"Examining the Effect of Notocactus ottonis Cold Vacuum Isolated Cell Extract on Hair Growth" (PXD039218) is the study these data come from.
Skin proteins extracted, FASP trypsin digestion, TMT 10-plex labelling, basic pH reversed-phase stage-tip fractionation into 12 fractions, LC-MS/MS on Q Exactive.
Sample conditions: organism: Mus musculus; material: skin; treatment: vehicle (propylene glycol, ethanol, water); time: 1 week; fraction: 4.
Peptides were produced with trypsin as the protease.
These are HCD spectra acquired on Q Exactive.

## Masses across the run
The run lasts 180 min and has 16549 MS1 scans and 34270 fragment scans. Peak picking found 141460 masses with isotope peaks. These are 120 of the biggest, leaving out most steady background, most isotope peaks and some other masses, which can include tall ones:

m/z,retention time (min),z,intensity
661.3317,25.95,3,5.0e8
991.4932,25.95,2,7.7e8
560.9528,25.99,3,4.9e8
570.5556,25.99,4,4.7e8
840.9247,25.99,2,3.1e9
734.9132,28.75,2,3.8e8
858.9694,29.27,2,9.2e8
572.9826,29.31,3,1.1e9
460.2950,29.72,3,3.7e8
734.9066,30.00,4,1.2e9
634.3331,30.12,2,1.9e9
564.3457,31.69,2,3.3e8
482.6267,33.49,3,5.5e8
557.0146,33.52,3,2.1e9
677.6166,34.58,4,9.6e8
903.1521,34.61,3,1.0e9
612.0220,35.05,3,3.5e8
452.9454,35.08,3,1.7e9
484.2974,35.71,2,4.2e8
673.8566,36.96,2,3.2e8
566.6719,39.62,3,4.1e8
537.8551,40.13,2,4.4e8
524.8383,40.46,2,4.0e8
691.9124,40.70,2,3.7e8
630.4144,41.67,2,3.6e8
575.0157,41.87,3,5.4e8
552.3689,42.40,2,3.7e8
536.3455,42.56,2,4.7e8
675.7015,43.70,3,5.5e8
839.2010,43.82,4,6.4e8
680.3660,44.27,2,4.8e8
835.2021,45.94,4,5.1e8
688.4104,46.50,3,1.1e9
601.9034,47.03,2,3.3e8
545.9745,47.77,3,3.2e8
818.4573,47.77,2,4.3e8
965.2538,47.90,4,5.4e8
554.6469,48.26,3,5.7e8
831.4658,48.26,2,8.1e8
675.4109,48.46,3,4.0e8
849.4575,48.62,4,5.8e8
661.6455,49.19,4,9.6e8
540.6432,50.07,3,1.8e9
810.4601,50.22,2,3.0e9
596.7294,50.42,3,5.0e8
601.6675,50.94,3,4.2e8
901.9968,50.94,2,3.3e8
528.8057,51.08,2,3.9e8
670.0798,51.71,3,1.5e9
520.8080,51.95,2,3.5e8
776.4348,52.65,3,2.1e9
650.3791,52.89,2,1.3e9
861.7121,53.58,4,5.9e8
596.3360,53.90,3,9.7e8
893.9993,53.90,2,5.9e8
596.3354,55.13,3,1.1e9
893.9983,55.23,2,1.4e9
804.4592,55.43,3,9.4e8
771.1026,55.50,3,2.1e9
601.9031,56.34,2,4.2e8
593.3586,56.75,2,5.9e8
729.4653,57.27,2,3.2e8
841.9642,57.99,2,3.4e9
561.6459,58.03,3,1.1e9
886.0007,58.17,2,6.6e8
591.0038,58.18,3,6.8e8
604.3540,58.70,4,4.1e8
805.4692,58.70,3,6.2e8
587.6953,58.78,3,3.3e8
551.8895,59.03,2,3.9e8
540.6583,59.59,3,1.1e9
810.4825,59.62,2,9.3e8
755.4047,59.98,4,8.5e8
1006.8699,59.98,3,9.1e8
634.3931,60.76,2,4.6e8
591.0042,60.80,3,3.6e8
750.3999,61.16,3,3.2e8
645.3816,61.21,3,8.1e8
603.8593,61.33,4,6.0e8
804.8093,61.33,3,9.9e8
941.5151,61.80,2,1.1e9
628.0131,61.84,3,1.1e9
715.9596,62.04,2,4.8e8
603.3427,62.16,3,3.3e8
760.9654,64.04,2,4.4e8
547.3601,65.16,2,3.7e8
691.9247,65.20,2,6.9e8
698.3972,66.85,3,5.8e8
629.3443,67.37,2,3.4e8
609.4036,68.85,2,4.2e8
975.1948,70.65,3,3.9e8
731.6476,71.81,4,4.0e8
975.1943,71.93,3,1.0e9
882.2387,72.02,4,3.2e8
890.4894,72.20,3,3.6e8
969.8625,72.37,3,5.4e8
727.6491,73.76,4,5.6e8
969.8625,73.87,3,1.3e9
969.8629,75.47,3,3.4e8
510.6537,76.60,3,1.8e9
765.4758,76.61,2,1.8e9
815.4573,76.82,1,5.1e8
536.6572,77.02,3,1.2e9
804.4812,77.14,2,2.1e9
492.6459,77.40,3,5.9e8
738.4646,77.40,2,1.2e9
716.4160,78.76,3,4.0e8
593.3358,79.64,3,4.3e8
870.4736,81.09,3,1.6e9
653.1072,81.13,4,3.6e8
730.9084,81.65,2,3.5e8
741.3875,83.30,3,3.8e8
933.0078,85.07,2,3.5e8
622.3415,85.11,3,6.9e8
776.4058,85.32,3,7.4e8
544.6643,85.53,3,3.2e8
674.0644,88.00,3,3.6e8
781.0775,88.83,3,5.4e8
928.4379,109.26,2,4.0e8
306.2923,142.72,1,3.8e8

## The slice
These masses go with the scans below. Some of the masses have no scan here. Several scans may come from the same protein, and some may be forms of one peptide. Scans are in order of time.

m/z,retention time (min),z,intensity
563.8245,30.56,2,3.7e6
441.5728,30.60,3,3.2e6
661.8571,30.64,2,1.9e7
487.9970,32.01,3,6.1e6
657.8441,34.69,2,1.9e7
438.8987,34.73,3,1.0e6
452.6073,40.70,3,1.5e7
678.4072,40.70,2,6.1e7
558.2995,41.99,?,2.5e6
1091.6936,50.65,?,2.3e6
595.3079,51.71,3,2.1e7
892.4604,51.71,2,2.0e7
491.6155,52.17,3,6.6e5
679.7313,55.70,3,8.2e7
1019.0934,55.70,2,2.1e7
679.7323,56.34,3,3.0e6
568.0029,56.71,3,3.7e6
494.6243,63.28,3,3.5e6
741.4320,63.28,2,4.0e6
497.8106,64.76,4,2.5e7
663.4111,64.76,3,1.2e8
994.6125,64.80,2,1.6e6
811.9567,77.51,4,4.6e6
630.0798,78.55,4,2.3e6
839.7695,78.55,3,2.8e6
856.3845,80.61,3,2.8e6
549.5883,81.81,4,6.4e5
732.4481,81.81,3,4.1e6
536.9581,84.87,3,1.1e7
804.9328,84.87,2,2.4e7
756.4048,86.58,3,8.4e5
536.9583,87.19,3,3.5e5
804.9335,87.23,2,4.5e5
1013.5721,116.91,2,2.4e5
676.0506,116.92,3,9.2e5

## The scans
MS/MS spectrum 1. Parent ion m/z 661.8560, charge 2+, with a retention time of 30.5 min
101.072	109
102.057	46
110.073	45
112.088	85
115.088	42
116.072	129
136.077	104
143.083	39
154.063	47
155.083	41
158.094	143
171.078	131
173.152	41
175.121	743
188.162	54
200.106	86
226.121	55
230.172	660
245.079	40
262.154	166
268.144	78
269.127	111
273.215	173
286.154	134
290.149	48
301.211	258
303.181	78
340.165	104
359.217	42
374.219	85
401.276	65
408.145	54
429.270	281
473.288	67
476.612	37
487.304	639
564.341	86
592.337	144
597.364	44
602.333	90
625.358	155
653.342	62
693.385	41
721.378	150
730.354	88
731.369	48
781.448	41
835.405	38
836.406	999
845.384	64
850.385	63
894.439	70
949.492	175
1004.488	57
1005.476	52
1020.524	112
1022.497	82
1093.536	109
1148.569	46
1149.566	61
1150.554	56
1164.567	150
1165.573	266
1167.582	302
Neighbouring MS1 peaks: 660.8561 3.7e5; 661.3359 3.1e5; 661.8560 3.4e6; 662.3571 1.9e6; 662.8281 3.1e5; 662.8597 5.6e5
Candidate: [TMT6plex]-AQYEDIAQR (prob. 0.99)
Explained peaks: 101.07 = Imm-Q | 102.06 = Imm-E | 112.09 = Imm-R-NH3 | 136.08 = Imm-Y | 158.09 = y1-NH3 | 175.12 = y1 | 200.11 = AQ internal | 230.17 = whole tag | 245.08 = ED internal | 273.22 = a1 | 286.15 = y2-NH3 | 301.21 = b1 | 303.18 = y2 | 374.22 = y3 | 401.28 = a2 | 408.15 = YED internal | 429.27 = b2 | 487.30 = y4 | 564.34 = a3 | 592.34 = b3 | 602.33 = y5 | 653.34 = parent-NH3++ | 693.39 = a4 | 721.38 = b4 | 731.37 = y6 | 836.41 = b5 | 894.44 = y7 | 949.49 = b6 | 1004.49 = y8-H2O | 1005.48 = y8-NH3 | 1020.52 = b7 | 1022.50 = y8

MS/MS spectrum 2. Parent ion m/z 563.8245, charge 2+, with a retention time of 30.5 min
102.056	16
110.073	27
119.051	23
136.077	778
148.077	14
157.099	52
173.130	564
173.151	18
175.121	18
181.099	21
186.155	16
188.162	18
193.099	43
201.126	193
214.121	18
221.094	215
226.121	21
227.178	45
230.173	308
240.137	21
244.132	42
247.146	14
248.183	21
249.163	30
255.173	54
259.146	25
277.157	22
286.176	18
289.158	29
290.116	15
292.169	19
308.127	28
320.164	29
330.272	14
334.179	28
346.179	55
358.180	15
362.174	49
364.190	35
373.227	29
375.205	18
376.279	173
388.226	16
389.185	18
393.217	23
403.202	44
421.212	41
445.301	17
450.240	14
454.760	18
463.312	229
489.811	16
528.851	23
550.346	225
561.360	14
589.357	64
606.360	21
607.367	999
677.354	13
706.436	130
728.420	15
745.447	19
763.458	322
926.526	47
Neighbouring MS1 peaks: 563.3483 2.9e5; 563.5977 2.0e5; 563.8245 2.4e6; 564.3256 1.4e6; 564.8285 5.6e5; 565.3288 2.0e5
Candidate: SLYGVGSSK[TMT6plex] (prob. 0.99)
Explained peaks: 136.08 = Imm-Y | 157.10 = GV internal | 173.13 = a2 | 193.10 = YG-CO internal | 201.13 = b2 | 214.12 = GVG internal | 221.09 = YG internal | 226.12 = VGS-H2O internal | 230.17 = whole tag | 244.13 = VGS internal | 249.16 = LY-CO internal | 277.16 = LY internal | 320.16 = YGV internal | 334.18 = LYG internal | 346.18 = b3-H2O | 364.19 = b3 | 373.23 = y6-H2O++ | 376.28 = y1 | 393.22 = a4 | 403.20 = b4-H2O | 421.21 = b4 | 445.30 = y2-H2O | 454.76 = y7-H2O++ | 463.31 = y2 | 550.35 = y3 | 589.36 = y4-H2O | 607.37 = y4 | 706.44 = y5 | 745.45 = y6-H2O | 763.46 = y6 | 926.53 = y7

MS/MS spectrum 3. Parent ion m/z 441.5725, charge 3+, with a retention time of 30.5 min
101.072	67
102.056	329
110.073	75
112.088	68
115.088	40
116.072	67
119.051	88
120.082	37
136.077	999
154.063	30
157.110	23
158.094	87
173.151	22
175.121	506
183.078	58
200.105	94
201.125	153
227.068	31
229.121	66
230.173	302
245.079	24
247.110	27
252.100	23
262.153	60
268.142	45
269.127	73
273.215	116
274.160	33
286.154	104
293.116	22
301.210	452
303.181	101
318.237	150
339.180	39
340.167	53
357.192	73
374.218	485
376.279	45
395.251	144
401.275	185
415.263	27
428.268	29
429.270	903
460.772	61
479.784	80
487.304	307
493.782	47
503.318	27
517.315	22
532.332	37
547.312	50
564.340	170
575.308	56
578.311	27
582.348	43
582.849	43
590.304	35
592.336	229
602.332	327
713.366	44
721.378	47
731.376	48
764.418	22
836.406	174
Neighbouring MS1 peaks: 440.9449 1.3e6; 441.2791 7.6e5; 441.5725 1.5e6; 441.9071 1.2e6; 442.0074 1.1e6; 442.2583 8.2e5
Same neutral mass as scan 1, in a different charge state and at about the same time. Shared peaks include that scan's b4, b5, y1, y2, y3, y4, y5 and y6.
Candidate: [TMT6plex]-AQYEDIAQR (prob. 0.99)
Explained peaks: 101.07 = Imm-Q | 102.06 = Imm-E | 112.09 = Imm-R-NH3 | 136.08 = Imm-Y | 157.11 = y1-H2O | 158.09 = y1-NH3 | 175.12 = y1 | 200.11 = AQ internal | 201.13 = DI-CO internal | 227.07 = ED-H2O internal | 229.12 = DI internal | 230.17 = whole tag | 245.08 = ED internal | 273.22 = a1 | 286.15 = y2-NH3 | 293.12 = YE internal | 301.21 = b1 | 303.18 = y2 | 357.19 = y3-NH3 | 374.22 = y3 | 401.28 = a2 | 429.27 = b2 | 487.30 = y4 | 564.34 = a3 | 575.31 = b3-NH3 | 592.34 = b3 | 602.33 = y5 | 713.37 = y6-H2O | 721.38 = b4 | 731.38 = y6 | 836.41 = b5

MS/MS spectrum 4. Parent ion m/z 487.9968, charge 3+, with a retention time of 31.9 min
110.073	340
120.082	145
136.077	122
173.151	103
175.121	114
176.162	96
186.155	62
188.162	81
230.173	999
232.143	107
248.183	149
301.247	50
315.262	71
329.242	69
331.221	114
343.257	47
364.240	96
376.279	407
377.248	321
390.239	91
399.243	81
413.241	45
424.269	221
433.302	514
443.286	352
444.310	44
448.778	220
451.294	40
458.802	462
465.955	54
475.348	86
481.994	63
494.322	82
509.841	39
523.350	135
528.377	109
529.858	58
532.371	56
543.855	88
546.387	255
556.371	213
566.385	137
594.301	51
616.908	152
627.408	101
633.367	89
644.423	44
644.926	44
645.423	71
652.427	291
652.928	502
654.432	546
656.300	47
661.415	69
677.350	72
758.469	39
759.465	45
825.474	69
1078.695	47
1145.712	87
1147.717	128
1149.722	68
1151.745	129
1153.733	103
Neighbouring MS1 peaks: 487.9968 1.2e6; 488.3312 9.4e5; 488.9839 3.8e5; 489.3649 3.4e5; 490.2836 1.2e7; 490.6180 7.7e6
Candidate: [TMT6plex]-TLK[TMT6plex]DAVK[TMT6plex] (prob. 0.99)
Explained peaks: 230.17 = whole tag | 331.22 = b1 | 376.28 = y1 | 444.31 = b2 | 458.80 = b4++ | 475.35 = y2 | 481.99 = parent-H2O+++ | 494.32 = b5++ | 509.84 = y5++ | 528.38 = y3-H2O | 543.86 = b6++ | 546.39 = y3 | 566.39 = y6++ | 661.42 = y4

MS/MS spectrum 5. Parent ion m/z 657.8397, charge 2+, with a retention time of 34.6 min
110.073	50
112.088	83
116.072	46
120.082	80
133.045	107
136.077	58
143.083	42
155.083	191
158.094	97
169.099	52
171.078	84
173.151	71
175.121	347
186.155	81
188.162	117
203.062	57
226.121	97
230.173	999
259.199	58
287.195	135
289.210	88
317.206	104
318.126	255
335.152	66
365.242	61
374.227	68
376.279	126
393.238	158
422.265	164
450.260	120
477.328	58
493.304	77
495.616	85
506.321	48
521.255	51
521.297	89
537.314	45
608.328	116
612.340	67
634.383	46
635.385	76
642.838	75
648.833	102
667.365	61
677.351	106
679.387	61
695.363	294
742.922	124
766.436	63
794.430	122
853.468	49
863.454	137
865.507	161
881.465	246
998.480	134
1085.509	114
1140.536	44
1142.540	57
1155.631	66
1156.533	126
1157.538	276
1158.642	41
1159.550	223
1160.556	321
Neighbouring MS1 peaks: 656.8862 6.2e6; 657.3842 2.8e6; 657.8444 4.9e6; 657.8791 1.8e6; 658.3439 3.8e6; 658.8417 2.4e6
Candidate: [TMT6plex]-SGFSSVSVC[Carbamidomethyl]R (prob. 0.90)
Explained peaks: 112.09 = Imm-R-NH3 | 120.08 = Imm-F | 133.05 = Imm-C(cam) | 158.09 = y1-NH3 | 175.12 = y1 | 230.17 = whole tag | 289.21 = a1 | 317.21 = b1 | 318.13 = y2-NH3 | 335.15 = y2 | 374.23 = b2 | 493.30 = a3 | 521.26 = y4 | 521.30 = b3 | 608.33 = b4 | 648.83 = parent-H2O++ | 667.37 = a5 | 677.35 = b5-H2O | 695.36 = b5 | 766.44 = a6 | 794.43 = b6 | 853.47 = a7 | 863.45 = b7-H2O | 881.47 = b7 | 998.48 = y9

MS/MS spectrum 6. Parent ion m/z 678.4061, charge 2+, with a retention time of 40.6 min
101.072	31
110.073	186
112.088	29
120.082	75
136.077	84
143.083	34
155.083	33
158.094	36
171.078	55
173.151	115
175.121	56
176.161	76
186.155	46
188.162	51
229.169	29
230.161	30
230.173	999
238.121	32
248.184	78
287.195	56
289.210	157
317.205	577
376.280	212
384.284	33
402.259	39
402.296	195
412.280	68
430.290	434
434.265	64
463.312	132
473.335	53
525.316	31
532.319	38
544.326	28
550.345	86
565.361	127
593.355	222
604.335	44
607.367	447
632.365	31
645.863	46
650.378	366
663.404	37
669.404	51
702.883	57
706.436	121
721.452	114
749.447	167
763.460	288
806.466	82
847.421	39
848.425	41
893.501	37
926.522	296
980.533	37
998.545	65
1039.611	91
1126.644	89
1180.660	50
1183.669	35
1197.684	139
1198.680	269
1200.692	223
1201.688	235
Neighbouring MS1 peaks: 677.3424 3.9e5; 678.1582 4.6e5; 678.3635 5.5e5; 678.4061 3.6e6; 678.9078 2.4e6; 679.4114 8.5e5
Relative to scan 2, the neutral mass is about 229.16 Da heavier. The peaks in common include that scan's y1, y2, y3, y4, y5, y6 and y7. Moved by the same mass: that scan's b2 to 430.29, b3 to 593.36, b4 to 650.38.
Candidate: [TMT6plex]-SLYGVGSSK[TMT6plex] (prob. 0.99)
Explained peaks: 136.08 = Imm-Y | 230.17 = whole tag | 289.21 = a1 | 317.21 = b1 | 376.28 = y1 | 402.30 = a2 | 412.28 = b2-H2O | 430.29 = b2 | 463.31 = y2 | 550.35 = y3 | 565.36 = a3 | 593.36 = b3 | 607.37 = y4 | 632.37 = b4-H2O | 650.38 = b4 | 669.40 = parent-H2O++ | 706.44 = y5 | 721.45 = a5 | 749.45 = b5 | 763.46 = y6 | 806.47 = b6 | 893.50 = b7 | 926.52 = y7 | 980.53 = b8 | 1039.61 = y8

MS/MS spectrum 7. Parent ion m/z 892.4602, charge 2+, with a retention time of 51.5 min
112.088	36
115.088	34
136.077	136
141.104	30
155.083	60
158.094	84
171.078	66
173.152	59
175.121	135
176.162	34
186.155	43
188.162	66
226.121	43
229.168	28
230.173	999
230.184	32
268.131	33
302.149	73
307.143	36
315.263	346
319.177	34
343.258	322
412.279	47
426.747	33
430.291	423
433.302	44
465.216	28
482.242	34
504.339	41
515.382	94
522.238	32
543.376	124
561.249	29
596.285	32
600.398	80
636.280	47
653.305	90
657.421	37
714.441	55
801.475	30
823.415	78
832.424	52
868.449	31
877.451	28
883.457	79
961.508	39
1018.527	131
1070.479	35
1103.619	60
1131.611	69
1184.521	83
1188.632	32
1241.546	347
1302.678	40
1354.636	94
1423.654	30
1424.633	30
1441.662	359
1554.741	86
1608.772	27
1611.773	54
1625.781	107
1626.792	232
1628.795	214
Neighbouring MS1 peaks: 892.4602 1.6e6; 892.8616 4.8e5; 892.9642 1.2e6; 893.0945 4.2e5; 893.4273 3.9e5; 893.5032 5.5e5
Candidate: [TMT6plex]-ISIGGGSC[Carbamidomethyl]GIGGGYGSR (prob. 0.99)
Explained peaks: 112.09 = Imm-R-NH3 | 136.08 = Imm-Y | 158.09 = y1-NH3 | 175.12 = y1 | 230.17 = whole tag | 302.15 = y3-NH3 | 315.26 = a1 | 319.18 = y3 | 343.26 = b1 | 412.28 = b2-H2O | 430.29 = b2 | 465.22 = y4-NH3 | 482.24 = y4 | 515.38 = a3 | 522.24 = y5-NH3 | 543.38 = b3 | 596.29 = y6 | 600.40 = b4 | 636.28 = y7-NH3 | 653.31 = y7 | 657.42 = b5 | 714.44 = b6 | 801.48 = b7 | 823.42 = y9 | 883.46 = parent-H2O++ | 961.51 = b8 | 1018.53 = b9 | 1070.48 = y11 | 1103.62 = a10 | 1131.61 = b10 | 1184.52 = y13 | 1188.63 = b11 | 1241.55 = y14 | 1302.68 = b13 | 1354.64 = y15 | 1423.65 = y16-H2O | 1424.63 = y16-NH3 | 1441.66 = y16

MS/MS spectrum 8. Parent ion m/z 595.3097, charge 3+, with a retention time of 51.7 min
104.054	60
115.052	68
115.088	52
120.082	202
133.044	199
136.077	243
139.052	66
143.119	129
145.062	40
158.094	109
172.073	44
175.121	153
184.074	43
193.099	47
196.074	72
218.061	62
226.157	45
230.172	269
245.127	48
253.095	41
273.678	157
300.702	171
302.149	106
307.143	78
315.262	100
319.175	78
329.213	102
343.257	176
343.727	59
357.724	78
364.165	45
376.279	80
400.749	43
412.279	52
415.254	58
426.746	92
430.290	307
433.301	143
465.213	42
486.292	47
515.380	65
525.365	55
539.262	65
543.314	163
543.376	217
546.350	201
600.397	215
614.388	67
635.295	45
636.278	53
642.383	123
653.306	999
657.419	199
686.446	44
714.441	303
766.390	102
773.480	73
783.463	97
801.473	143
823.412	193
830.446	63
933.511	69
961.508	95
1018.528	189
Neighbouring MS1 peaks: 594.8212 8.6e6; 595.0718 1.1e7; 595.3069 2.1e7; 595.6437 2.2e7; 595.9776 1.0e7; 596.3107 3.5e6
The same neutral mass as scan 7, at another charge and at about the same time. Recurring here: scan 7's b6, b7, b8, b9, y1, y3, y7 and y9.
Candidate: [TMT6plex]-ISIGGGSC[Carbamidomethyl]GIGGGYGSR (prob. 0.99)
Explained peaks: 115.05 = GG internal | 133.04 = Imm-C(cam) | 136.08 = Imm-Y | 145.06 = GS internal | 158.09 = y1-NH3 | 172.07 = GGG internal | 175.12 = y1 | 218.06 = C[Carbamidomethyl]G internal | 230.17 = whole tag | 245.13 = y2-NH3 | 302.15 = y3-NH3 | 315.26 = a1 | 319.18 = y3 | 343.26 = b1 | 412.28 = b2-H2O | 430.29 = b2 | 465.21 = y4-NH3 | 515.38 = a3 | 525.37 = b3-H2O | 539.26 = y5 | 543.38 = b3 | 600.40 = b4 | 635.30 = y7-H2O | 636.28 = y7-NH3 | 653.31 = y7 | 657.42 = b5 | 686.45 = a6 | 714.44 = b6 | 766.39 = y8 | 773.48 = a7 | 783.46 = b7-H2O | 801.47 = b7 | 823.41 = y9 | 933.51 = a8 | 961.51 = b8 | 1018.53 = b9

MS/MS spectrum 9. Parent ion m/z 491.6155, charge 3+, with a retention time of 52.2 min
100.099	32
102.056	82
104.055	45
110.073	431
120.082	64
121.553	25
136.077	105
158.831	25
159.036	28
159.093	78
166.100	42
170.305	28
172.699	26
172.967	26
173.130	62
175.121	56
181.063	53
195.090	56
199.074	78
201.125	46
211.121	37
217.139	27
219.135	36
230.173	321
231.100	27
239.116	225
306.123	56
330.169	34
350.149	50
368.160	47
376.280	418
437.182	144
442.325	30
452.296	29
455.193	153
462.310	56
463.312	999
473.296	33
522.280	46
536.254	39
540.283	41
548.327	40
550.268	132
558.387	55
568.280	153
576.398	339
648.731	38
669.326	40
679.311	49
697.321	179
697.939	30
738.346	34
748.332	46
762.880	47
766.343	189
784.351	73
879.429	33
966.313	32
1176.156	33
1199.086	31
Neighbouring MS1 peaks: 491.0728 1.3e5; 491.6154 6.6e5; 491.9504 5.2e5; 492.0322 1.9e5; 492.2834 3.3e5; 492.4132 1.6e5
Candidate: HTESLESLLSK[TMT6plex] (prob. 0.99)
Explained peaks: 102.06 = Imm-E | 110.07 = Imm-H | 173.13 = SL-CO internal | 201.13 = SL internal | 211.12 = a2 | 230.17 = whole tag | 231.10 = TE internal | 239.12 = b2 | 330.17 = ESL internal | 350.15 = b3-H2O | 368.16 = b3 | 376.28 = y1 | 437.18 = b4-H2O | 455.19 = b4 | 463.31 = y2 | 540.28 = a5 | 550.27 = b5-H2O | 558.39 = y3-H2O | 568.28 = b5 | 576.40 = y3 | 669.33 = a6 | 679.31 = b6-H2O | 697.32 = b6 | 766.34 = b7-H2O | 784.35 = b7 | 879.43 = b8-H2O

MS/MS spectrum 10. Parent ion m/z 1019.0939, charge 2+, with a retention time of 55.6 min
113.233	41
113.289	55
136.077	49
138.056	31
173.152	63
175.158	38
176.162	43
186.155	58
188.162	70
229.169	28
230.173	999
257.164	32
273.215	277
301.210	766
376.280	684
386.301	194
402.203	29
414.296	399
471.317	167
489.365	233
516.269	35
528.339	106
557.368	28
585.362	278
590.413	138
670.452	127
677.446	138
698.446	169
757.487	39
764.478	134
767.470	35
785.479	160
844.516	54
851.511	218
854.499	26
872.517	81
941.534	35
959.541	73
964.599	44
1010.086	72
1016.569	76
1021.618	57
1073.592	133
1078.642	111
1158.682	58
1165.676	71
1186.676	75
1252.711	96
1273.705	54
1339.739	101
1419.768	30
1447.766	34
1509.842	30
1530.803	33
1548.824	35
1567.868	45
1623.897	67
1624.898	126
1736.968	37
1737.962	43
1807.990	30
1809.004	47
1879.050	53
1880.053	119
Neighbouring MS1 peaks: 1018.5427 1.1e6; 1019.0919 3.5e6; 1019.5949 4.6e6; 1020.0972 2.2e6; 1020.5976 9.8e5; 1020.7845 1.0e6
Candidate: [TMT6plex]-AIGGGLSSSGGLSSSTIK[TMT6plex] (prob. 0.99)
Explained peaks: 230.17 = whole tag | 273.22 = a1 | 301.21 = b1 | 376.28 = y1 | 386.30 = a2 | 414.30 = b2 | 471.32 = b3 | 489.37 = y2 | 528.34 = b4 | 557.37 = a5 | 585.36 = b5 | 590.41 = y3 | 670.45 = a6 | 677.45 = y4 | 698.45 = b6 | 757.49 = a7 | 764.48 = y5 | 767.47 = b7-H2O | 785.48 = b7 | 844.52 = a8 | 851.51 = y6 | 854.50 = b8-H2O | 872.52 = b8 | 941.53 = b9-H2O | 959.54 = b9 | 964.60 = y7 | 1010.09 = parent-H2O++ | 1016.57 = b10 | 1021.62 = y8 | 1073.59 = b11 | 1078.64 = y9 | 1158.68 = a12 | 1165.68 = y10 | 1186.68 = b12 | 1252.71 = y11 | 1273.71 = b13 | 1339.74 = y12 | 1447.77 = b15 | 1509.84 = y14 | 1530.80 = b16-H2O | 1548.82 = b16 | 1623.90 = y16 | 1624.90 = y16 isotope | 1736.97 = y17 | 1737.96 = y17 isotope

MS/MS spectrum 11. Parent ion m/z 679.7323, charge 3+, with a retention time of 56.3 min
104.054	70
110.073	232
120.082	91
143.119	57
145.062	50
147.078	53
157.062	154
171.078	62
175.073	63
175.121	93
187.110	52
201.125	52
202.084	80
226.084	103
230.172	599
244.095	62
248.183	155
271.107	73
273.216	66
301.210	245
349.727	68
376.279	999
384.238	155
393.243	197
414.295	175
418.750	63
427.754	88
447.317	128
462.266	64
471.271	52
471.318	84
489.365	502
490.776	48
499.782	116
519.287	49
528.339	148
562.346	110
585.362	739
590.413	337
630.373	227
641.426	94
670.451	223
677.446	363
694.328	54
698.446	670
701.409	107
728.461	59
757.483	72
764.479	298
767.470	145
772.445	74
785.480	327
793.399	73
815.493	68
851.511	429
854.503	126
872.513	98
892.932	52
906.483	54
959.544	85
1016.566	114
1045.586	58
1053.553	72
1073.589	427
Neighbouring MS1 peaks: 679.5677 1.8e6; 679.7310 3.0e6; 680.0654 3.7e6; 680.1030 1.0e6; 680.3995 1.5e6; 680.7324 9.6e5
Same neutral mass as scan 10, in a different charge state. Recurring here: scan 10's b10, b11, y1, y2, y3, y4, y5 and y6.
Candidate: [TMT6plex]-AIGGGLSSSGGLSSSTIK[TMT6plex] (prob. 0.99)
Explained peaks: 145.06 = SG internal | 147.08 = SS-CO internal | 157.06 = SS-H2O internal | 175.07 = SS internal | 201.13 = LS internal | 202.08 = SGG internal | 230.17 = whole tag | 273.22 = a1 | 301.21 = b1 | 376.28 = y1 | 414.30 = b2 | 471.32 = b3 | 489.37 = y2 | 528.34 = b4 | 585.36 = b5 | 590.41 = y3 | 670.45 = a6 | 677.45 = y4 | 698.45 = b6 | 757.48 = a7 | 764.48 = y5 | 767.47 = b7-H2O | 785.48 = b7 | 851.51 = y6 | 854.50 = b8-H2O | 872.51 = b8 | 959.54 = b9 | 1016.57 = b10 | 1073.59 = b11

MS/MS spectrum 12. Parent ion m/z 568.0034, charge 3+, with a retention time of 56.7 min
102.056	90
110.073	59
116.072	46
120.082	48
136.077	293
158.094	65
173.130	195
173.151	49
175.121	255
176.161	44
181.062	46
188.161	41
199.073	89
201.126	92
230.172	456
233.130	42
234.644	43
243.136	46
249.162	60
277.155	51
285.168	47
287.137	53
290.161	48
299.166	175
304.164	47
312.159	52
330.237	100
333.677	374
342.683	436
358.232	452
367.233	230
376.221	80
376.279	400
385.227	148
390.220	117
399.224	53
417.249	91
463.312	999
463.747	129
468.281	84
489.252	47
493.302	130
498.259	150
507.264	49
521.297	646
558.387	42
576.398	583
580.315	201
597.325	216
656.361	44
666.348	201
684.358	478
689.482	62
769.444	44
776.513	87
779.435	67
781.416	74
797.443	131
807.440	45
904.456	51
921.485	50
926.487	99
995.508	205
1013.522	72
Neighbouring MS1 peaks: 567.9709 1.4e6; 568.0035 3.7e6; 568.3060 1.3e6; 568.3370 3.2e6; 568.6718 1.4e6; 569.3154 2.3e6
Compared with scan 9, this peptide measures about 229.16 Da heavier. Recurring here: that scan's y1, y2 and y3. Shifted by that mass: that scan's b2 to 468.28, b3 to 597.33, b4 to 684.36, b5 to 797.44, b6 to 926.49.
Candidate: [TMT6plex]-HTESLESLLSK[TMT6plex] (prob. 0.99)
Explained peaks: 102.06 = Imm-E | 110.07 = Imm-H | 173.13 = SL-CO internal | 201.13 = SL internal | 230.17 = whole tag | 234.64 = b2++ | 243.14 = LE internal | 290.16 = b3-H2O++ | 299.17 = b3++ | 333.68 = b4-H2O++ | 342.68 = b4++ | 367.23 = b1 | 376.28 = y1 | 390.22 = b5-H2O++ | 399.22 = b5++ | 463.31 = y2 | 463.75 = b6++ | 468.28 = b2 | 498.26 = b7-H2O++ | 507.26 = b7++ | 558.39 = y3-H2O | 576.40 = y3 | 597.33 = b3 | 656.36 = a4 | 666.35 = b4-H2O | 684.36 = b4 | 689.48 = y4 | 769.44 = a5 | 776.51 = y5 | 779.44 = b5-H2O | 797.44 = b5 | 926.49 = b6 | 995.51 = b7-H2O | 1013.52 = b7

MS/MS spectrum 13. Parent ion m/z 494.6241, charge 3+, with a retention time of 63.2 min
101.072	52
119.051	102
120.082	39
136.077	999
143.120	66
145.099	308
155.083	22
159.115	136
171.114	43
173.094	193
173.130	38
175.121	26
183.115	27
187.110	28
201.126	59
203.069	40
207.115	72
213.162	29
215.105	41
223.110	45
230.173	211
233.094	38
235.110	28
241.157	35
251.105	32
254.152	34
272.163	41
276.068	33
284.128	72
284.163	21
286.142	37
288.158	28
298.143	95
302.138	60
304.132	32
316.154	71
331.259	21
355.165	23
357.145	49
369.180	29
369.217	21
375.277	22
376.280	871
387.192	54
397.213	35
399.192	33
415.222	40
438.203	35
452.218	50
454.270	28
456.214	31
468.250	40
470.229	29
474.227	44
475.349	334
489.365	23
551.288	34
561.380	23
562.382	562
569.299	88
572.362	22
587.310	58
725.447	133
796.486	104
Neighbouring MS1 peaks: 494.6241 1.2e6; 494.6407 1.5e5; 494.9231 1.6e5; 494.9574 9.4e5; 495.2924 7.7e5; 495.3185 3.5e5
Candidate: TAVDSLVAYSVK[TMT6plex] (prob. 0.99)
Explained peaks: 136.08 = Imm-Y | 143.12 = AV-CO internal | 145.10 = a2 | 155.08 = b2-H2O | 159.12 = SV-CO internal | 171.11 = AV internal | 173.09 = b2 | 173.13 = SL-CO internal | 183.12 = SL-H2O internal | 187.11 = SV internal | 201.13 = SL internal | 203.07 = DS internal | 207.12 = AY-CO internal | 213.16 = LV internal | 215.11 = VD internal | 223.11 = YS-CO internal | 230.17 = whole tag | 233.09 = YS-H2O internal | 235.11 = AY internal | 251.11 = YS internal | 254.15 = b3-H2O | 272.16 = b3 | 284.13 = VDS-H2O internal | 286.14 = AVD internal | 298.14 = DSL-H2O internal | 302.14 = VDS internal | 316.15 = DSL internal | 369.18 = b4-H2O | 376.28 = y1 | 387.19 = b4 | 415.22 = VDSL internal | 456.21 = b5-H2O | 474.23 = b5 | 475.35 = y2 | 562.38 = y3 | 569.30 = b6-H2O | 587.31 = b6 | 725.45 = y4 | 796.49 = y5

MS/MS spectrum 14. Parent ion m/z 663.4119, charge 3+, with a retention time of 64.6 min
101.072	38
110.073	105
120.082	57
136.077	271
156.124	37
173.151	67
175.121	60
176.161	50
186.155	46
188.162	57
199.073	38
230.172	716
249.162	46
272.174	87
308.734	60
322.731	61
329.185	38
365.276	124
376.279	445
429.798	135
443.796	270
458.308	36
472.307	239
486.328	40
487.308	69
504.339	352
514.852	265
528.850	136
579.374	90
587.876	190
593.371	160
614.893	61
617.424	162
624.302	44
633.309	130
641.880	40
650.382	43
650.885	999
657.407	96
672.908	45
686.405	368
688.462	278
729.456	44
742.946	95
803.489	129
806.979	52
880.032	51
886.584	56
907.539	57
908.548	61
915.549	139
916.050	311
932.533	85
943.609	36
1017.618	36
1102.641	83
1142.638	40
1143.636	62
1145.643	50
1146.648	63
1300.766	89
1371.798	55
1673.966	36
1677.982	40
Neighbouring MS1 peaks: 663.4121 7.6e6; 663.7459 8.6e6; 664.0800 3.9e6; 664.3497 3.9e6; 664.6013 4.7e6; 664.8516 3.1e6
Candidate: [TMT6plex]-GK[TMT6plex]LEGLEDALQK[TMT6plex] (prob. 0.99)
Explained peaks: 101.07 = Imm-Q | 230.17 = whole tag | 322.73 = b2++ | 376.28 = y1 | 443.80 = b4++ | 472.31 = b5++ | 486.33 = y2-H2O | 487.31 = y2-NH3 | 504.34 = y2 | 528.85 = b6++ | 593.37 = b7++ | 617.42 = y3 | 641.88 = b8-H2O++ | 650.89 = b8++ | 657.41 = parent-H2O+++ | 686.41 = b9++ | 688.46 = y4 | 742.95 = b10++ | 803.49 = y5 | 806.98 = b11++ | 886.58 = b4 | 932.53 = y6 | 943.61 = b5 | 1102.64 = y8 | 1300.77 = b8 | 1371.80 = b9

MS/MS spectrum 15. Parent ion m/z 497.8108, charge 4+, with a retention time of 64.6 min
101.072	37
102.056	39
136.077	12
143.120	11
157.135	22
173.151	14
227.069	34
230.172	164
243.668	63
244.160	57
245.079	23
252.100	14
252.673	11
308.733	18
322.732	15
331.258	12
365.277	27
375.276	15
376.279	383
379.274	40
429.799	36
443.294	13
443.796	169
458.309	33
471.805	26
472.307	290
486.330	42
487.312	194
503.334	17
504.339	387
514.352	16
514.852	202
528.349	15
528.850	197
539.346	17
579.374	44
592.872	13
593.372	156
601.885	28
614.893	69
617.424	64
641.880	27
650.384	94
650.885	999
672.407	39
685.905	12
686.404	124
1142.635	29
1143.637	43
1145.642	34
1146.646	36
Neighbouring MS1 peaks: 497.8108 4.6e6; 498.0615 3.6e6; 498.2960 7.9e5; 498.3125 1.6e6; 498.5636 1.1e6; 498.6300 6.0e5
Same neutral mass as scan 14, in a different charge state and at about the same time. Recurring here: that scan's b5++, b6++, b7++, b8++, b9++, y1, y2 and y3.
Candidate: [TMT6plex]-GK[TMT6plex]LEGLEDALQK[TMT6plex] (prob. 0.99)
Explained peaks: 101.07 = Imm-Q | 102.06 = Imm-E | 227.07 = ED-H2O internal | 230.17 = whole tag | 244.16 = y2-NH3++ | 245.08 = ED internal | 252.67 = y2++ | 322.73 = b2++ | 376.28 = y1 | 379.27 = b3++ | 443.80 = b4++ | 472.31 = b5++ | 486.33 = y2-H2O | 487.31 = y2-NH3 | 504.34 = y2 | 528.85 = b6++ | 593.37 = b7++ | 617.42 = y3 | 641.88 = b8-H2O++ | 650.89 = b8++ | 686.40 = b9++

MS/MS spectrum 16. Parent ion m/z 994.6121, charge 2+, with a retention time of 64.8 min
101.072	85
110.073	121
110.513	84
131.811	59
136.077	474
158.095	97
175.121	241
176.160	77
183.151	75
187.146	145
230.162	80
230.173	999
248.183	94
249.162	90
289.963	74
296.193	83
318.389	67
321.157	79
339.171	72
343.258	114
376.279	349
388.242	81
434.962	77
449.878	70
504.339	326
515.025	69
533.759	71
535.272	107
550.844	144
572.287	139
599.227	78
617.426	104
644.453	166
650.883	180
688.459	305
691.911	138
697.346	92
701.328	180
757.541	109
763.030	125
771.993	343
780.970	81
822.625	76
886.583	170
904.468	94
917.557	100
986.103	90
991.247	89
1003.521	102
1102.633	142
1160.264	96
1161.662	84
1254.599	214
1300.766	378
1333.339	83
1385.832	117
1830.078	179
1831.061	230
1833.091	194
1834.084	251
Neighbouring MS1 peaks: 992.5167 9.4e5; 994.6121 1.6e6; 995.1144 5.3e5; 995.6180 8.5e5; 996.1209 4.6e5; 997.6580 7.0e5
Same neutral mass as scan 14, in a different charge state and at about the same time. Shared peaks include scan 14's b4, b8, b8++, y1, y2, y3, y4 and y8.
Candidate: [TMT6plex]-GK[TMT6plex]LEGLEDALQK[TMT6plex] (prob. 0.99)
Explained peaks: 101.07 = Imm-Q | 230.17 = whole tag | 376.28 = y1 | 504.34 = y2 | 617.43 = y3 | 644.45 = b2 | 650.88 = b8++ | 688.46 = y4 | 757.54 = b3 | 886.58 = b4 | 986.10 = parent-NH3++ | 1102.63 = y8 | 1300.77 = b8

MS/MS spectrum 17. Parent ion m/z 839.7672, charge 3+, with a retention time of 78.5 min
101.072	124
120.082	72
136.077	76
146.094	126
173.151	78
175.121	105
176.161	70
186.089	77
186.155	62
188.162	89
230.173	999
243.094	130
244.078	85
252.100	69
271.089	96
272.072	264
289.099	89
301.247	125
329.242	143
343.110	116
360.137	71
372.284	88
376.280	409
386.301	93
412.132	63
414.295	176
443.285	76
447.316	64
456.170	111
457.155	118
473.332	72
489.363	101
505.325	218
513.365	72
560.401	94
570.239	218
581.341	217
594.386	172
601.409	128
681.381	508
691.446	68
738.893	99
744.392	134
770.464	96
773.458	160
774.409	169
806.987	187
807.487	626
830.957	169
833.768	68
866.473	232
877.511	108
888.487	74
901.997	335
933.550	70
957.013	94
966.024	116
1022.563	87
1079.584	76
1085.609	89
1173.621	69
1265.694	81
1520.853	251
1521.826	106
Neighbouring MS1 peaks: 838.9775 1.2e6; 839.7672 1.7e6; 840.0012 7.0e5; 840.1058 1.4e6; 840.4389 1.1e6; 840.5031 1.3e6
Candidate: QC[Carbamidomethyl]ANLQAAIADAEQRGEMALK[TMT6plex] (prob. 0.90)
Explained peaks: 101.07 = a1 | 186.09 = AN internal | 230.17 = whole tag | 271.09 = b2-H2O | 272.07 = b2-NH3 | 289.10 = b2 | 343.11 = b3-NH3 | 360.14 = b3 | 376.28 = y1 | 456.17 = b4-H2O | 457.16 = b4-NH3 | 489.36 = y2 | 560.40 = y3 | 570.24 = b5-NH3 | 581.34 = y8++ | 681.38 = y10++ | 691.45 = y4 | 738.89 = y11++ | 774.41 = y12++ | 830.96 = y13++ | 833.77 = parent-H2O+++ | 866.47 = y14++ | 877.51 = y6 | 902.00 = y15++ | 957.01 = y16-H2O++ | 966.02 = y16++ | 1022.56 = y17++ | 1079.58 = y18++

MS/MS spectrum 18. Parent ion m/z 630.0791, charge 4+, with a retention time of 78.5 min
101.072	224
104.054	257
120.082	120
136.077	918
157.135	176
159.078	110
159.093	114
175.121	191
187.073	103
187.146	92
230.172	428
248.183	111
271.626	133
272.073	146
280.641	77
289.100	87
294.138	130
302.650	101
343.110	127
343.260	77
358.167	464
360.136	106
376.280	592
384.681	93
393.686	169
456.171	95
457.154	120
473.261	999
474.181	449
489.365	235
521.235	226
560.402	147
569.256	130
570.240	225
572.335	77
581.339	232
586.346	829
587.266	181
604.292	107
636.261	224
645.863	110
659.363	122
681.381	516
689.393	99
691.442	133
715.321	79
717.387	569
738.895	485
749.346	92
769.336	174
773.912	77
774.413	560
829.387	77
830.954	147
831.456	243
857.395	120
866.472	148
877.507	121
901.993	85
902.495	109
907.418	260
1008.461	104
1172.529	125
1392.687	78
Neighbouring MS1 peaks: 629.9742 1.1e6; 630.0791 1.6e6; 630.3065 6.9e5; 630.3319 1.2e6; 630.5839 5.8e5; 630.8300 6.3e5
Same neutral mass as scan 17, at another charge and at about the same time. The peaks in common include that scan's y6, y8++, y10++, y11++, y12++, y13++, y14++ and y15++.
Candidate: QC[Carbamidomethyl]ANLQAAIADAEQRGEMALK[TMT6plex] (prob. 0.99)
Explained peaks: 101.07 = a1 | 104.05 = Imm-M | 159.08 = AD-CO internal | 187.07 = AD internal | 230.17 = whole tag | 272.07 = b2-NH3 | 289.10 = b2 | 343.11 = b3-NH3 | 360.14 = b3 | 376.28 = y1 | 456.17 = b4-H2O | 457.15 = b4-NH3 | 474.18 = b4 | 489.37 = y2 | 560.40 = y3 | 569.26 = b5-H2O | 570.24 = b5-NH3 | 572.34 = y8-H2O++ | 581.34 = y8++ | 587.27 = b5 | 645.86 = y9++ | 681.38 = y10++ | 691.44 = y4 | 715.32 = b6 | 738.90 = y11++ | 769.34 = b7-NH3 | 774.41 = y12++ | 830.95 = y13++ | 831.46 = y13++ isotope | 857.40 = b8 | 866.47 = y14++ | 877.51 = y6 | 901.99 = y15++ | 902.50 = y15++ isotope

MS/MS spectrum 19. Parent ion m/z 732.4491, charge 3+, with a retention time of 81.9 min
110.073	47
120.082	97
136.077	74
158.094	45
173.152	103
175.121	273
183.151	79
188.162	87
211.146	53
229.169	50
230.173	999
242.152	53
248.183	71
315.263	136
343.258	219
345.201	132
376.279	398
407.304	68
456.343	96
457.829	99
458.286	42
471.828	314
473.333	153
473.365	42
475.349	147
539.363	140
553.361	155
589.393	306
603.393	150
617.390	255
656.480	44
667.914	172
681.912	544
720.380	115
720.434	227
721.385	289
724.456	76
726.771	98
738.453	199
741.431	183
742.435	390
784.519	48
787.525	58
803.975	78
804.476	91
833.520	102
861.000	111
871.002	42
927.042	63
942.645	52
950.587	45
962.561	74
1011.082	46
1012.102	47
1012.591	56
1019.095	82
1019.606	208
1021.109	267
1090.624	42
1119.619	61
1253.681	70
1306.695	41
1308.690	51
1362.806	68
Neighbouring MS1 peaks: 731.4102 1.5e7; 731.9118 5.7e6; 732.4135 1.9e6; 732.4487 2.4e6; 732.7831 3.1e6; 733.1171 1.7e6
Candidate: [TMT6plex]-LLK[TMT6plex]EYQELMNVK[TMT6plex] (prob. 0.99)
Explained peaks: 136.08 = Imm-Y | 230.17 = whole tag | 315.26 = a1 | 343.26 = b1 | 376.28 = y1 | 407.30 = b3++ | 456.34 = b2 | 471.83 = b4++ | 475.35 = y2 | 553.36 = b5++ | 589.39 = y3 | 617.39 = b6++ | 681.91 = b7++ | 720.43 = y4 | 726.77 = parent-NH3+++ | 738.45 = b8++ | 803.98 = b9++ | 804.48 = b9++ isotope | 833.52 = y5 | 861.00 = b10++ | 927.04 = y11++ | 942.65 = b4 | 962.56 = y6 | 1090.62 = y7 | 1253.68 = y8 | 1362.81 = b7

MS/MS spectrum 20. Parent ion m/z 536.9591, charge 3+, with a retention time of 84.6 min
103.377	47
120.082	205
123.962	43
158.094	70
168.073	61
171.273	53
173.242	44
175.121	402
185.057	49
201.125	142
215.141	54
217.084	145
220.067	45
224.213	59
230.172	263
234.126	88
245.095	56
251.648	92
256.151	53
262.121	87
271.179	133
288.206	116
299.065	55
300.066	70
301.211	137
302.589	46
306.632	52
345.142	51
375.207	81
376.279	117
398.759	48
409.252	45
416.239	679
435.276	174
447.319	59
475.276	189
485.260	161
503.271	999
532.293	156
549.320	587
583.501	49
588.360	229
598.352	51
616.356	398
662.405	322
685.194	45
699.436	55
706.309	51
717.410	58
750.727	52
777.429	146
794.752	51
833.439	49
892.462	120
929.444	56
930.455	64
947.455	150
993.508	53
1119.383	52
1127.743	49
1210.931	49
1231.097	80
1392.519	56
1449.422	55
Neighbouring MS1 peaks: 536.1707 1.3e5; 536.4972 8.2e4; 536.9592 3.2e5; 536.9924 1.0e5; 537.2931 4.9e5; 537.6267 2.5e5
Candidate: [TMT6plex]-ADSLTDDINFLR (prob. 0.99)
Explained peaks: 120.08 = Imm-F | 158.09 = y1-NH3 | 175.12 = y1 | 201.13 = SL internal | 215.14 = LT internal | 217.08 = TD internal | 230.17 = whole tag | 234.13 = NF-CO internal | 262.12 = NF internal | 271.18 = y2-NH3 | 288.21 = y2 | 301.21 = b1 | 375.21 = INF internal | 416.24 = b2 | 435.28 = y3 | 475.28 = a3 | 485.26 = b3-H2O | 503.27 = b3 | 532.29 = y4-NH3 | 549.32 = y4 | 588.36 = a4 | 598.35 = b4-H2O | 616.36 = b4 | 662.41 = y5 | 717.41 = b5 | 777.43 = y6 | 892.46 = y7 | 929.44 = b7-H2O | 930.46 = b7-H2O isotope | 947.46 = b7 | 993.51 = y8

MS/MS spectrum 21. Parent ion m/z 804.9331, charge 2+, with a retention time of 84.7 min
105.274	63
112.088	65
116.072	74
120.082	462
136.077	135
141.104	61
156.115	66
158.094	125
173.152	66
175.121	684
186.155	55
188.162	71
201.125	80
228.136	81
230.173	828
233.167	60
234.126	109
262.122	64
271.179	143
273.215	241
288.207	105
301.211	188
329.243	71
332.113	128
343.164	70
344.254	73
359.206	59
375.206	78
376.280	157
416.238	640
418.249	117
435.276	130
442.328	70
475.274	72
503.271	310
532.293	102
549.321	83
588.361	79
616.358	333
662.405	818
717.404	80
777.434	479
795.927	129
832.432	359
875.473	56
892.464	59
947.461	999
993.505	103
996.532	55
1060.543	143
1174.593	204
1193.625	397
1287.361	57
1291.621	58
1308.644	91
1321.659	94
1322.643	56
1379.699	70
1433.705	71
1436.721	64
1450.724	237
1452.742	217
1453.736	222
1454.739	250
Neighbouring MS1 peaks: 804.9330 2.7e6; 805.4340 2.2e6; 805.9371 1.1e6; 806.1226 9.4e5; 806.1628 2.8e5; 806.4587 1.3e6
The same neutral mass as scan 20, in a different charge state and at about the same time. Shared peaks include that scan's y1, y2, y3, y4, y5, y6, y7 and y8.
Candidate: [TMT6plex]-ADSLTDDINFLR (prob. 0.99)
Explained peaks: 112.09 = Imm-R-NH3 | 120.08 = Imm-F | 158.09 = y1-NH3 | 175.12 = y1 | 201.13 = SL internal | 228.14 = IN internal | 230.17 = whole tag | 234.13 = NF-CO internal | 262.12 = NF internal | 271.18 = y2-NH3 | 273.22 = a1 | 288.21 = y2 | 301.21 = b1 | 332.11 = TDD internal | 343.16 = DIN internal | 375.21 = INF internal | 416.24 = b2 | 418.25 = y3-NH3 | 435.28 = y3 | 475.27 = a3 | 503.27 = b3 | 532.29 = y4-NH3 | 549.32 = y4 | 588.36 = a4 | 616.36 = b4 | 662.41 = y5 | 717.40 = b5 | 777.43 = y6 | 795.93 = parent-H2O++ | 832.43 = b6 | 892.46 = y7 | 947.46 = b7 | 993.51 = y8 | 1060.54 = b8 | 1174.59 = b9 | 1193.63 = y10 | 1291.62 = y11-NH3 | 1308.64 = y11 | 1321.66 = b10

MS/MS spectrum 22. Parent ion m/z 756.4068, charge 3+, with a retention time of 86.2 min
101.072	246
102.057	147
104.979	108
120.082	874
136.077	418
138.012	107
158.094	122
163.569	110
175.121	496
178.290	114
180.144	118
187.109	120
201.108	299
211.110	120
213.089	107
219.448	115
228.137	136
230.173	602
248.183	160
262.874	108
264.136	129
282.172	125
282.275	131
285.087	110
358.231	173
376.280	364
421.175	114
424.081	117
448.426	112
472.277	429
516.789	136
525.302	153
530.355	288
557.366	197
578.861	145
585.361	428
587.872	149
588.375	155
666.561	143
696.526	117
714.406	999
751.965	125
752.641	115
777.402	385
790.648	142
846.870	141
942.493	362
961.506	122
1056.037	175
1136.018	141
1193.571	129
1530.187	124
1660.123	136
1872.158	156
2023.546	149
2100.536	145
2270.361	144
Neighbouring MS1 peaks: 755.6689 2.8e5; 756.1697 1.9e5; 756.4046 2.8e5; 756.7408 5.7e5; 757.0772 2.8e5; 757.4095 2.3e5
Candidate: [TMT6plex]-QNLEPMFEQYISNLRR (prob. 0.90)
Explained peaks: 101.07 = Imm-Q | 102.06 = Imm-E | 120.08 = Imm-F | 136.08 = Imm-Y | 158.09 = y1-NH3 | 175.12 = y1 | 228.14 = NL internal | 230.17 = whole tag | 358.23 = b1 | 421.18 = EQY internal | 472.28 = b2 | 516.79 = y8-NH3++ | 525.30 = y8++ | 557.37 = a3 | 585.36 = b3 | 714.41 = b4 | 777.40 = y12++ | 942.49 = b6

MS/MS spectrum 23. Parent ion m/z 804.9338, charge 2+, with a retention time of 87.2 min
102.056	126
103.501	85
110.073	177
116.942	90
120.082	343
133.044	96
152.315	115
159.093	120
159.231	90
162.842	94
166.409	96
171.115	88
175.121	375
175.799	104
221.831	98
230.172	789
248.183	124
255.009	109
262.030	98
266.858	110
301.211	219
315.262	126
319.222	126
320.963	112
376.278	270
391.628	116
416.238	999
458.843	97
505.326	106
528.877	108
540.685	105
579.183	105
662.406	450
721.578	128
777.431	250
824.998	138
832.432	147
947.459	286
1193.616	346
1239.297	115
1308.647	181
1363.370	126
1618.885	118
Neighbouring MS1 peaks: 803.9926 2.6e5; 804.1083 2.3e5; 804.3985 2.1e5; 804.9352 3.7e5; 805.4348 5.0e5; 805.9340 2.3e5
The same precursor as scan 21, but 3 min later. Recurring here: scan 21's b2, b6, b7, y1, y5, y6, y10 and y11.
Candidate: [TMT6plex]-ADSLTDDINFLR (prob. 0.90)
Explained peaks: 120.08 = Imm-F | 175.12 = y1 | 230.17 = whole tag | 301.21 = b1 | 416.24 = b2 | 662.41 = y5 | 777.43 = y6 | 832.43 = b6 | 947.46 = b7 | 1193.62 = y10 | 1308.65 = y11

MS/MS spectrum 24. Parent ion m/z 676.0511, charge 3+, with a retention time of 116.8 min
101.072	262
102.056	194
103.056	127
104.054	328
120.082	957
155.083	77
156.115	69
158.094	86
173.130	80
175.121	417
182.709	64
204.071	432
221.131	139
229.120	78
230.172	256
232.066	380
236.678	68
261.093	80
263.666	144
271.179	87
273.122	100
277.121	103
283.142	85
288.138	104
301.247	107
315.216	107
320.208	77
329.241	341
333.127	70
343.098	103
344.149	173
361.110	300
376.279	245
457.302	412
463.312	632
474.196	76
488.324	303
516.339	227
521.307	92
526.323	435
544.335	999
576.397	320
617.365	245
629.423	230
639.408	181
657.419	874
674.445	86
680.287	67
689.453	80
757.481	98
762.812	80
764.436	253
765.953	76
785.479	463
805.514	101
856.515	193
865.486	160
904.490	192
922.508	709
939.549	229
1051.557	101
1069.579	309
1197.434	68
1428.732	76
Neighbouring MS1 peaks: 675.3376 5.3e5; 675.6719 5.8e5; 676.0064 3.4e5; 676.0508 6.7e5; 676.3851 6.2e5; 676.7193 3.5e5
Candidate: [TMT6plex]-VQSLQATFGTFESLLR (prob. 0.99)
Explained peaks: 101.07 = Imm-Q | 102.06 = Imm-E | 120.08 = Imm-F | 158.09 = y1-NH3 | 175.12 = y1 | 230.17 = whole tag | 271.18 = y2-NH3 | 277.12 = FE internal | 301.25 = a1 | 329.24 = b1 | 457.30 = b2 | 488.32 = y4 | 516.34 = a3 | 526.32 = b3-H2O | 544.34 = b3 | 617.37 = y5 | 629.42 = a4 | 639.41 = b4-H2O | 657.42 = b4 | 757.48 = a5 | 764.44 = y6 | 785.48 = b5 | 856.52 = b6 | 865.49 = y7 | 904.49 = y8-H2O | 922.51 = y8 | 939.55 = b7-H2O | 1051.56 = y9-H2O | 1069.58 = y9

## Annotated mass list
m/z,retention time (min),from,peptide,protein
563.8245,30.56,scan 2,SLYGVGSSK[TMT6plex],Krt6a (or a close relative)
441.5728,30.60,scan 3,[TMT6plex]-AQYEDIAQR,Krt6a (or a close relative)
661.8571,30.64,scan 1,[TMT6plex]-AQYEDIAQR,Krt6a (or a close relative)
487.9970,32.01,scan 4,[TMT6plex]-TLK[TMT6plex]DAVK[TMT6plex],Ckap4
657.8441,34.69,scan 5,[TMT6plex]-SGFSSVSVC[Carbamidomethyl]R,Krt6a (or a close relative)
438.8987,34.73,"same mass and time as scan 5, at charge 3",[TMT6plex]-SGFSSVSVC[Carbamidomethyl]R,Krt6a (or a close relative)
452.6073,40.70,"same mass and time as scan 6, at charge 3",[TMT6plex]-SLYGVGSSK[TMT6plex],Krt6a (or a close relative)
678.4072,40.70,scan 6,[TMT6plex]-SLYGVGSSK[TMT6plex],Krt6a (or a close relative)
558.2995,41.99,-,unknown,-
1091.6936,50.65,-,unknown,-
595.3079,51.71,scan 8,[TMT6plex]-ISIGGGSC[Carbamidomethyl]GIGGGYGSR,Krt6a (or a close relative)
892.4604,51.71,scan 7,[TMT6plex]-ISIGGGSC[Carbamidomethyl]GIGGGYGSR,Krt6a (or a close relative)
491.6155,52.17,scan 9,HTESLESLLSK[TMT6plex],Ckap4
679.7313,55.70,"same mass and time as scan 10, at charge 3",[TMT6plex]-AIGGGLSSSGGLSSSTIK[TMT6plex],Krt6a (or a close relative)
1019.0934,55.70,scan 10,[TMT6plex]-AIGGGLSSSGGLSSSTIK[TMT6plex],Krt6a (or a close relative)
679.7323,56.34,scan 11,[TMT6plex]-AIGGGLSSSGGLSSSTIK[TMT6plex],Krt6a (or a close relative)
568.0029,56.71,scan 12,[TMT6plex]-HTESLESLLSK[TMT6plex],Ckap4
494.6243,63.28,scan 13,TAVDSLVAYSVK[TMT6plex],Ckap4
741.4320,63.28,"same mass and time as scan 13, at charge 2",TAVDSLVAYSVK[TMT6plex],Ckap4
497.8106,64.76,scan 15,[TMT6plex]-GK[TMT6plex]LEGLEDALQK[TMT6plex],Krt6a (or a close relative)
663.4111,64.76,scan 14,[TMT6plex]-GK[TMT6plex]LEGLEDALQK[TMT6plex],Krt6a (or a close relative)
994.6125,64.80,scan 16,[TMT6plex]-GK[TMT6plex]LEGLEDALQK[TMT6plex],Krt6a (or a close relative)
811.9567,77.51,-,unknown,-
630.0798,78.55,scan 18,QC[Carbamidomethyl]ANLQAAIADAEQRGEMALK[TMT6plex],Krt6a (or a close relative)
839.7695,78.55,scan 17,QC[Carbamidomethyl]ANLQAAIADAEQRGEMALK[TMT6plex],Krt6a (or a close relative)
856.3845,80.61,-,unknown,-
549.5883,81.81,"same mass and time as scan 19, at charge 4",[TMT6plex]-LLK[TMT6plex]EYQELMNVK[TMT6plex],Krt6a (or a close relative)
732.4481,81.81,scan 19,[TMT6plex]-LLK[TMT6plex]EYQELMNVK[TMT6plex],Krt6a (or a close relative)
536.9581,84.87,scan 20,[TMT6plex]-ADSLTDDINFLR,Krt6a (or a close relative)
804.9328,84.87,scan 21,[TMT6plex]-ADSLTDDINFLR,Krt6a (or a close relative)
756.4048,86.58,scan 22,[TMT6plex]-QNLEPMFEQYISNLRR,Krt6a (or a close relative)
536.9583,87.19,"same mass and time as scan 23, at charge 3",[TMT6plex]-ADSLTDDINFLR,Krt6a (or a close relative)
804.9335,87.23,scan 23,[TMT6plex]-ADSLTDDINFLR,Krt6a (or a close relative)
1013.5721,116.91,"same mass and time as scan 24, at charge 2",[TMT6plex]-VQSLQATFGTFESLLR,Ckap4
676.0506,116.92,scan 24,[TMT6plex]-VQSLQATFGTFESLLR,Ckap4

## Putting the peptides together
- Scans 1, 2, 3, 5, 6, 7, 8, 10, 11, 14, 15, 16, 17, 18, 19, 20, 21, 22 and 23: 10 peptides of Keratin, type II cytoskeletal 6A (Krt6a, P50446, Mus musculus). These scans cover residues 29-38, 58-66, 68-84, 197-212, 277-288, 328-336, 390-410, 414-425, 433-444 and 523-540 of its 553 residues. 9 of the peptides could also come from a close relative.
- Scans 4, 9, 12, 13 and 24: 4 peptides of Cytoskeleton-associated protein 4 (Ckap4, Q8BMK4, Mus musculus). These scans cover residues 141-156, 268-274, 410-420 and 528-539 of its 575 residues.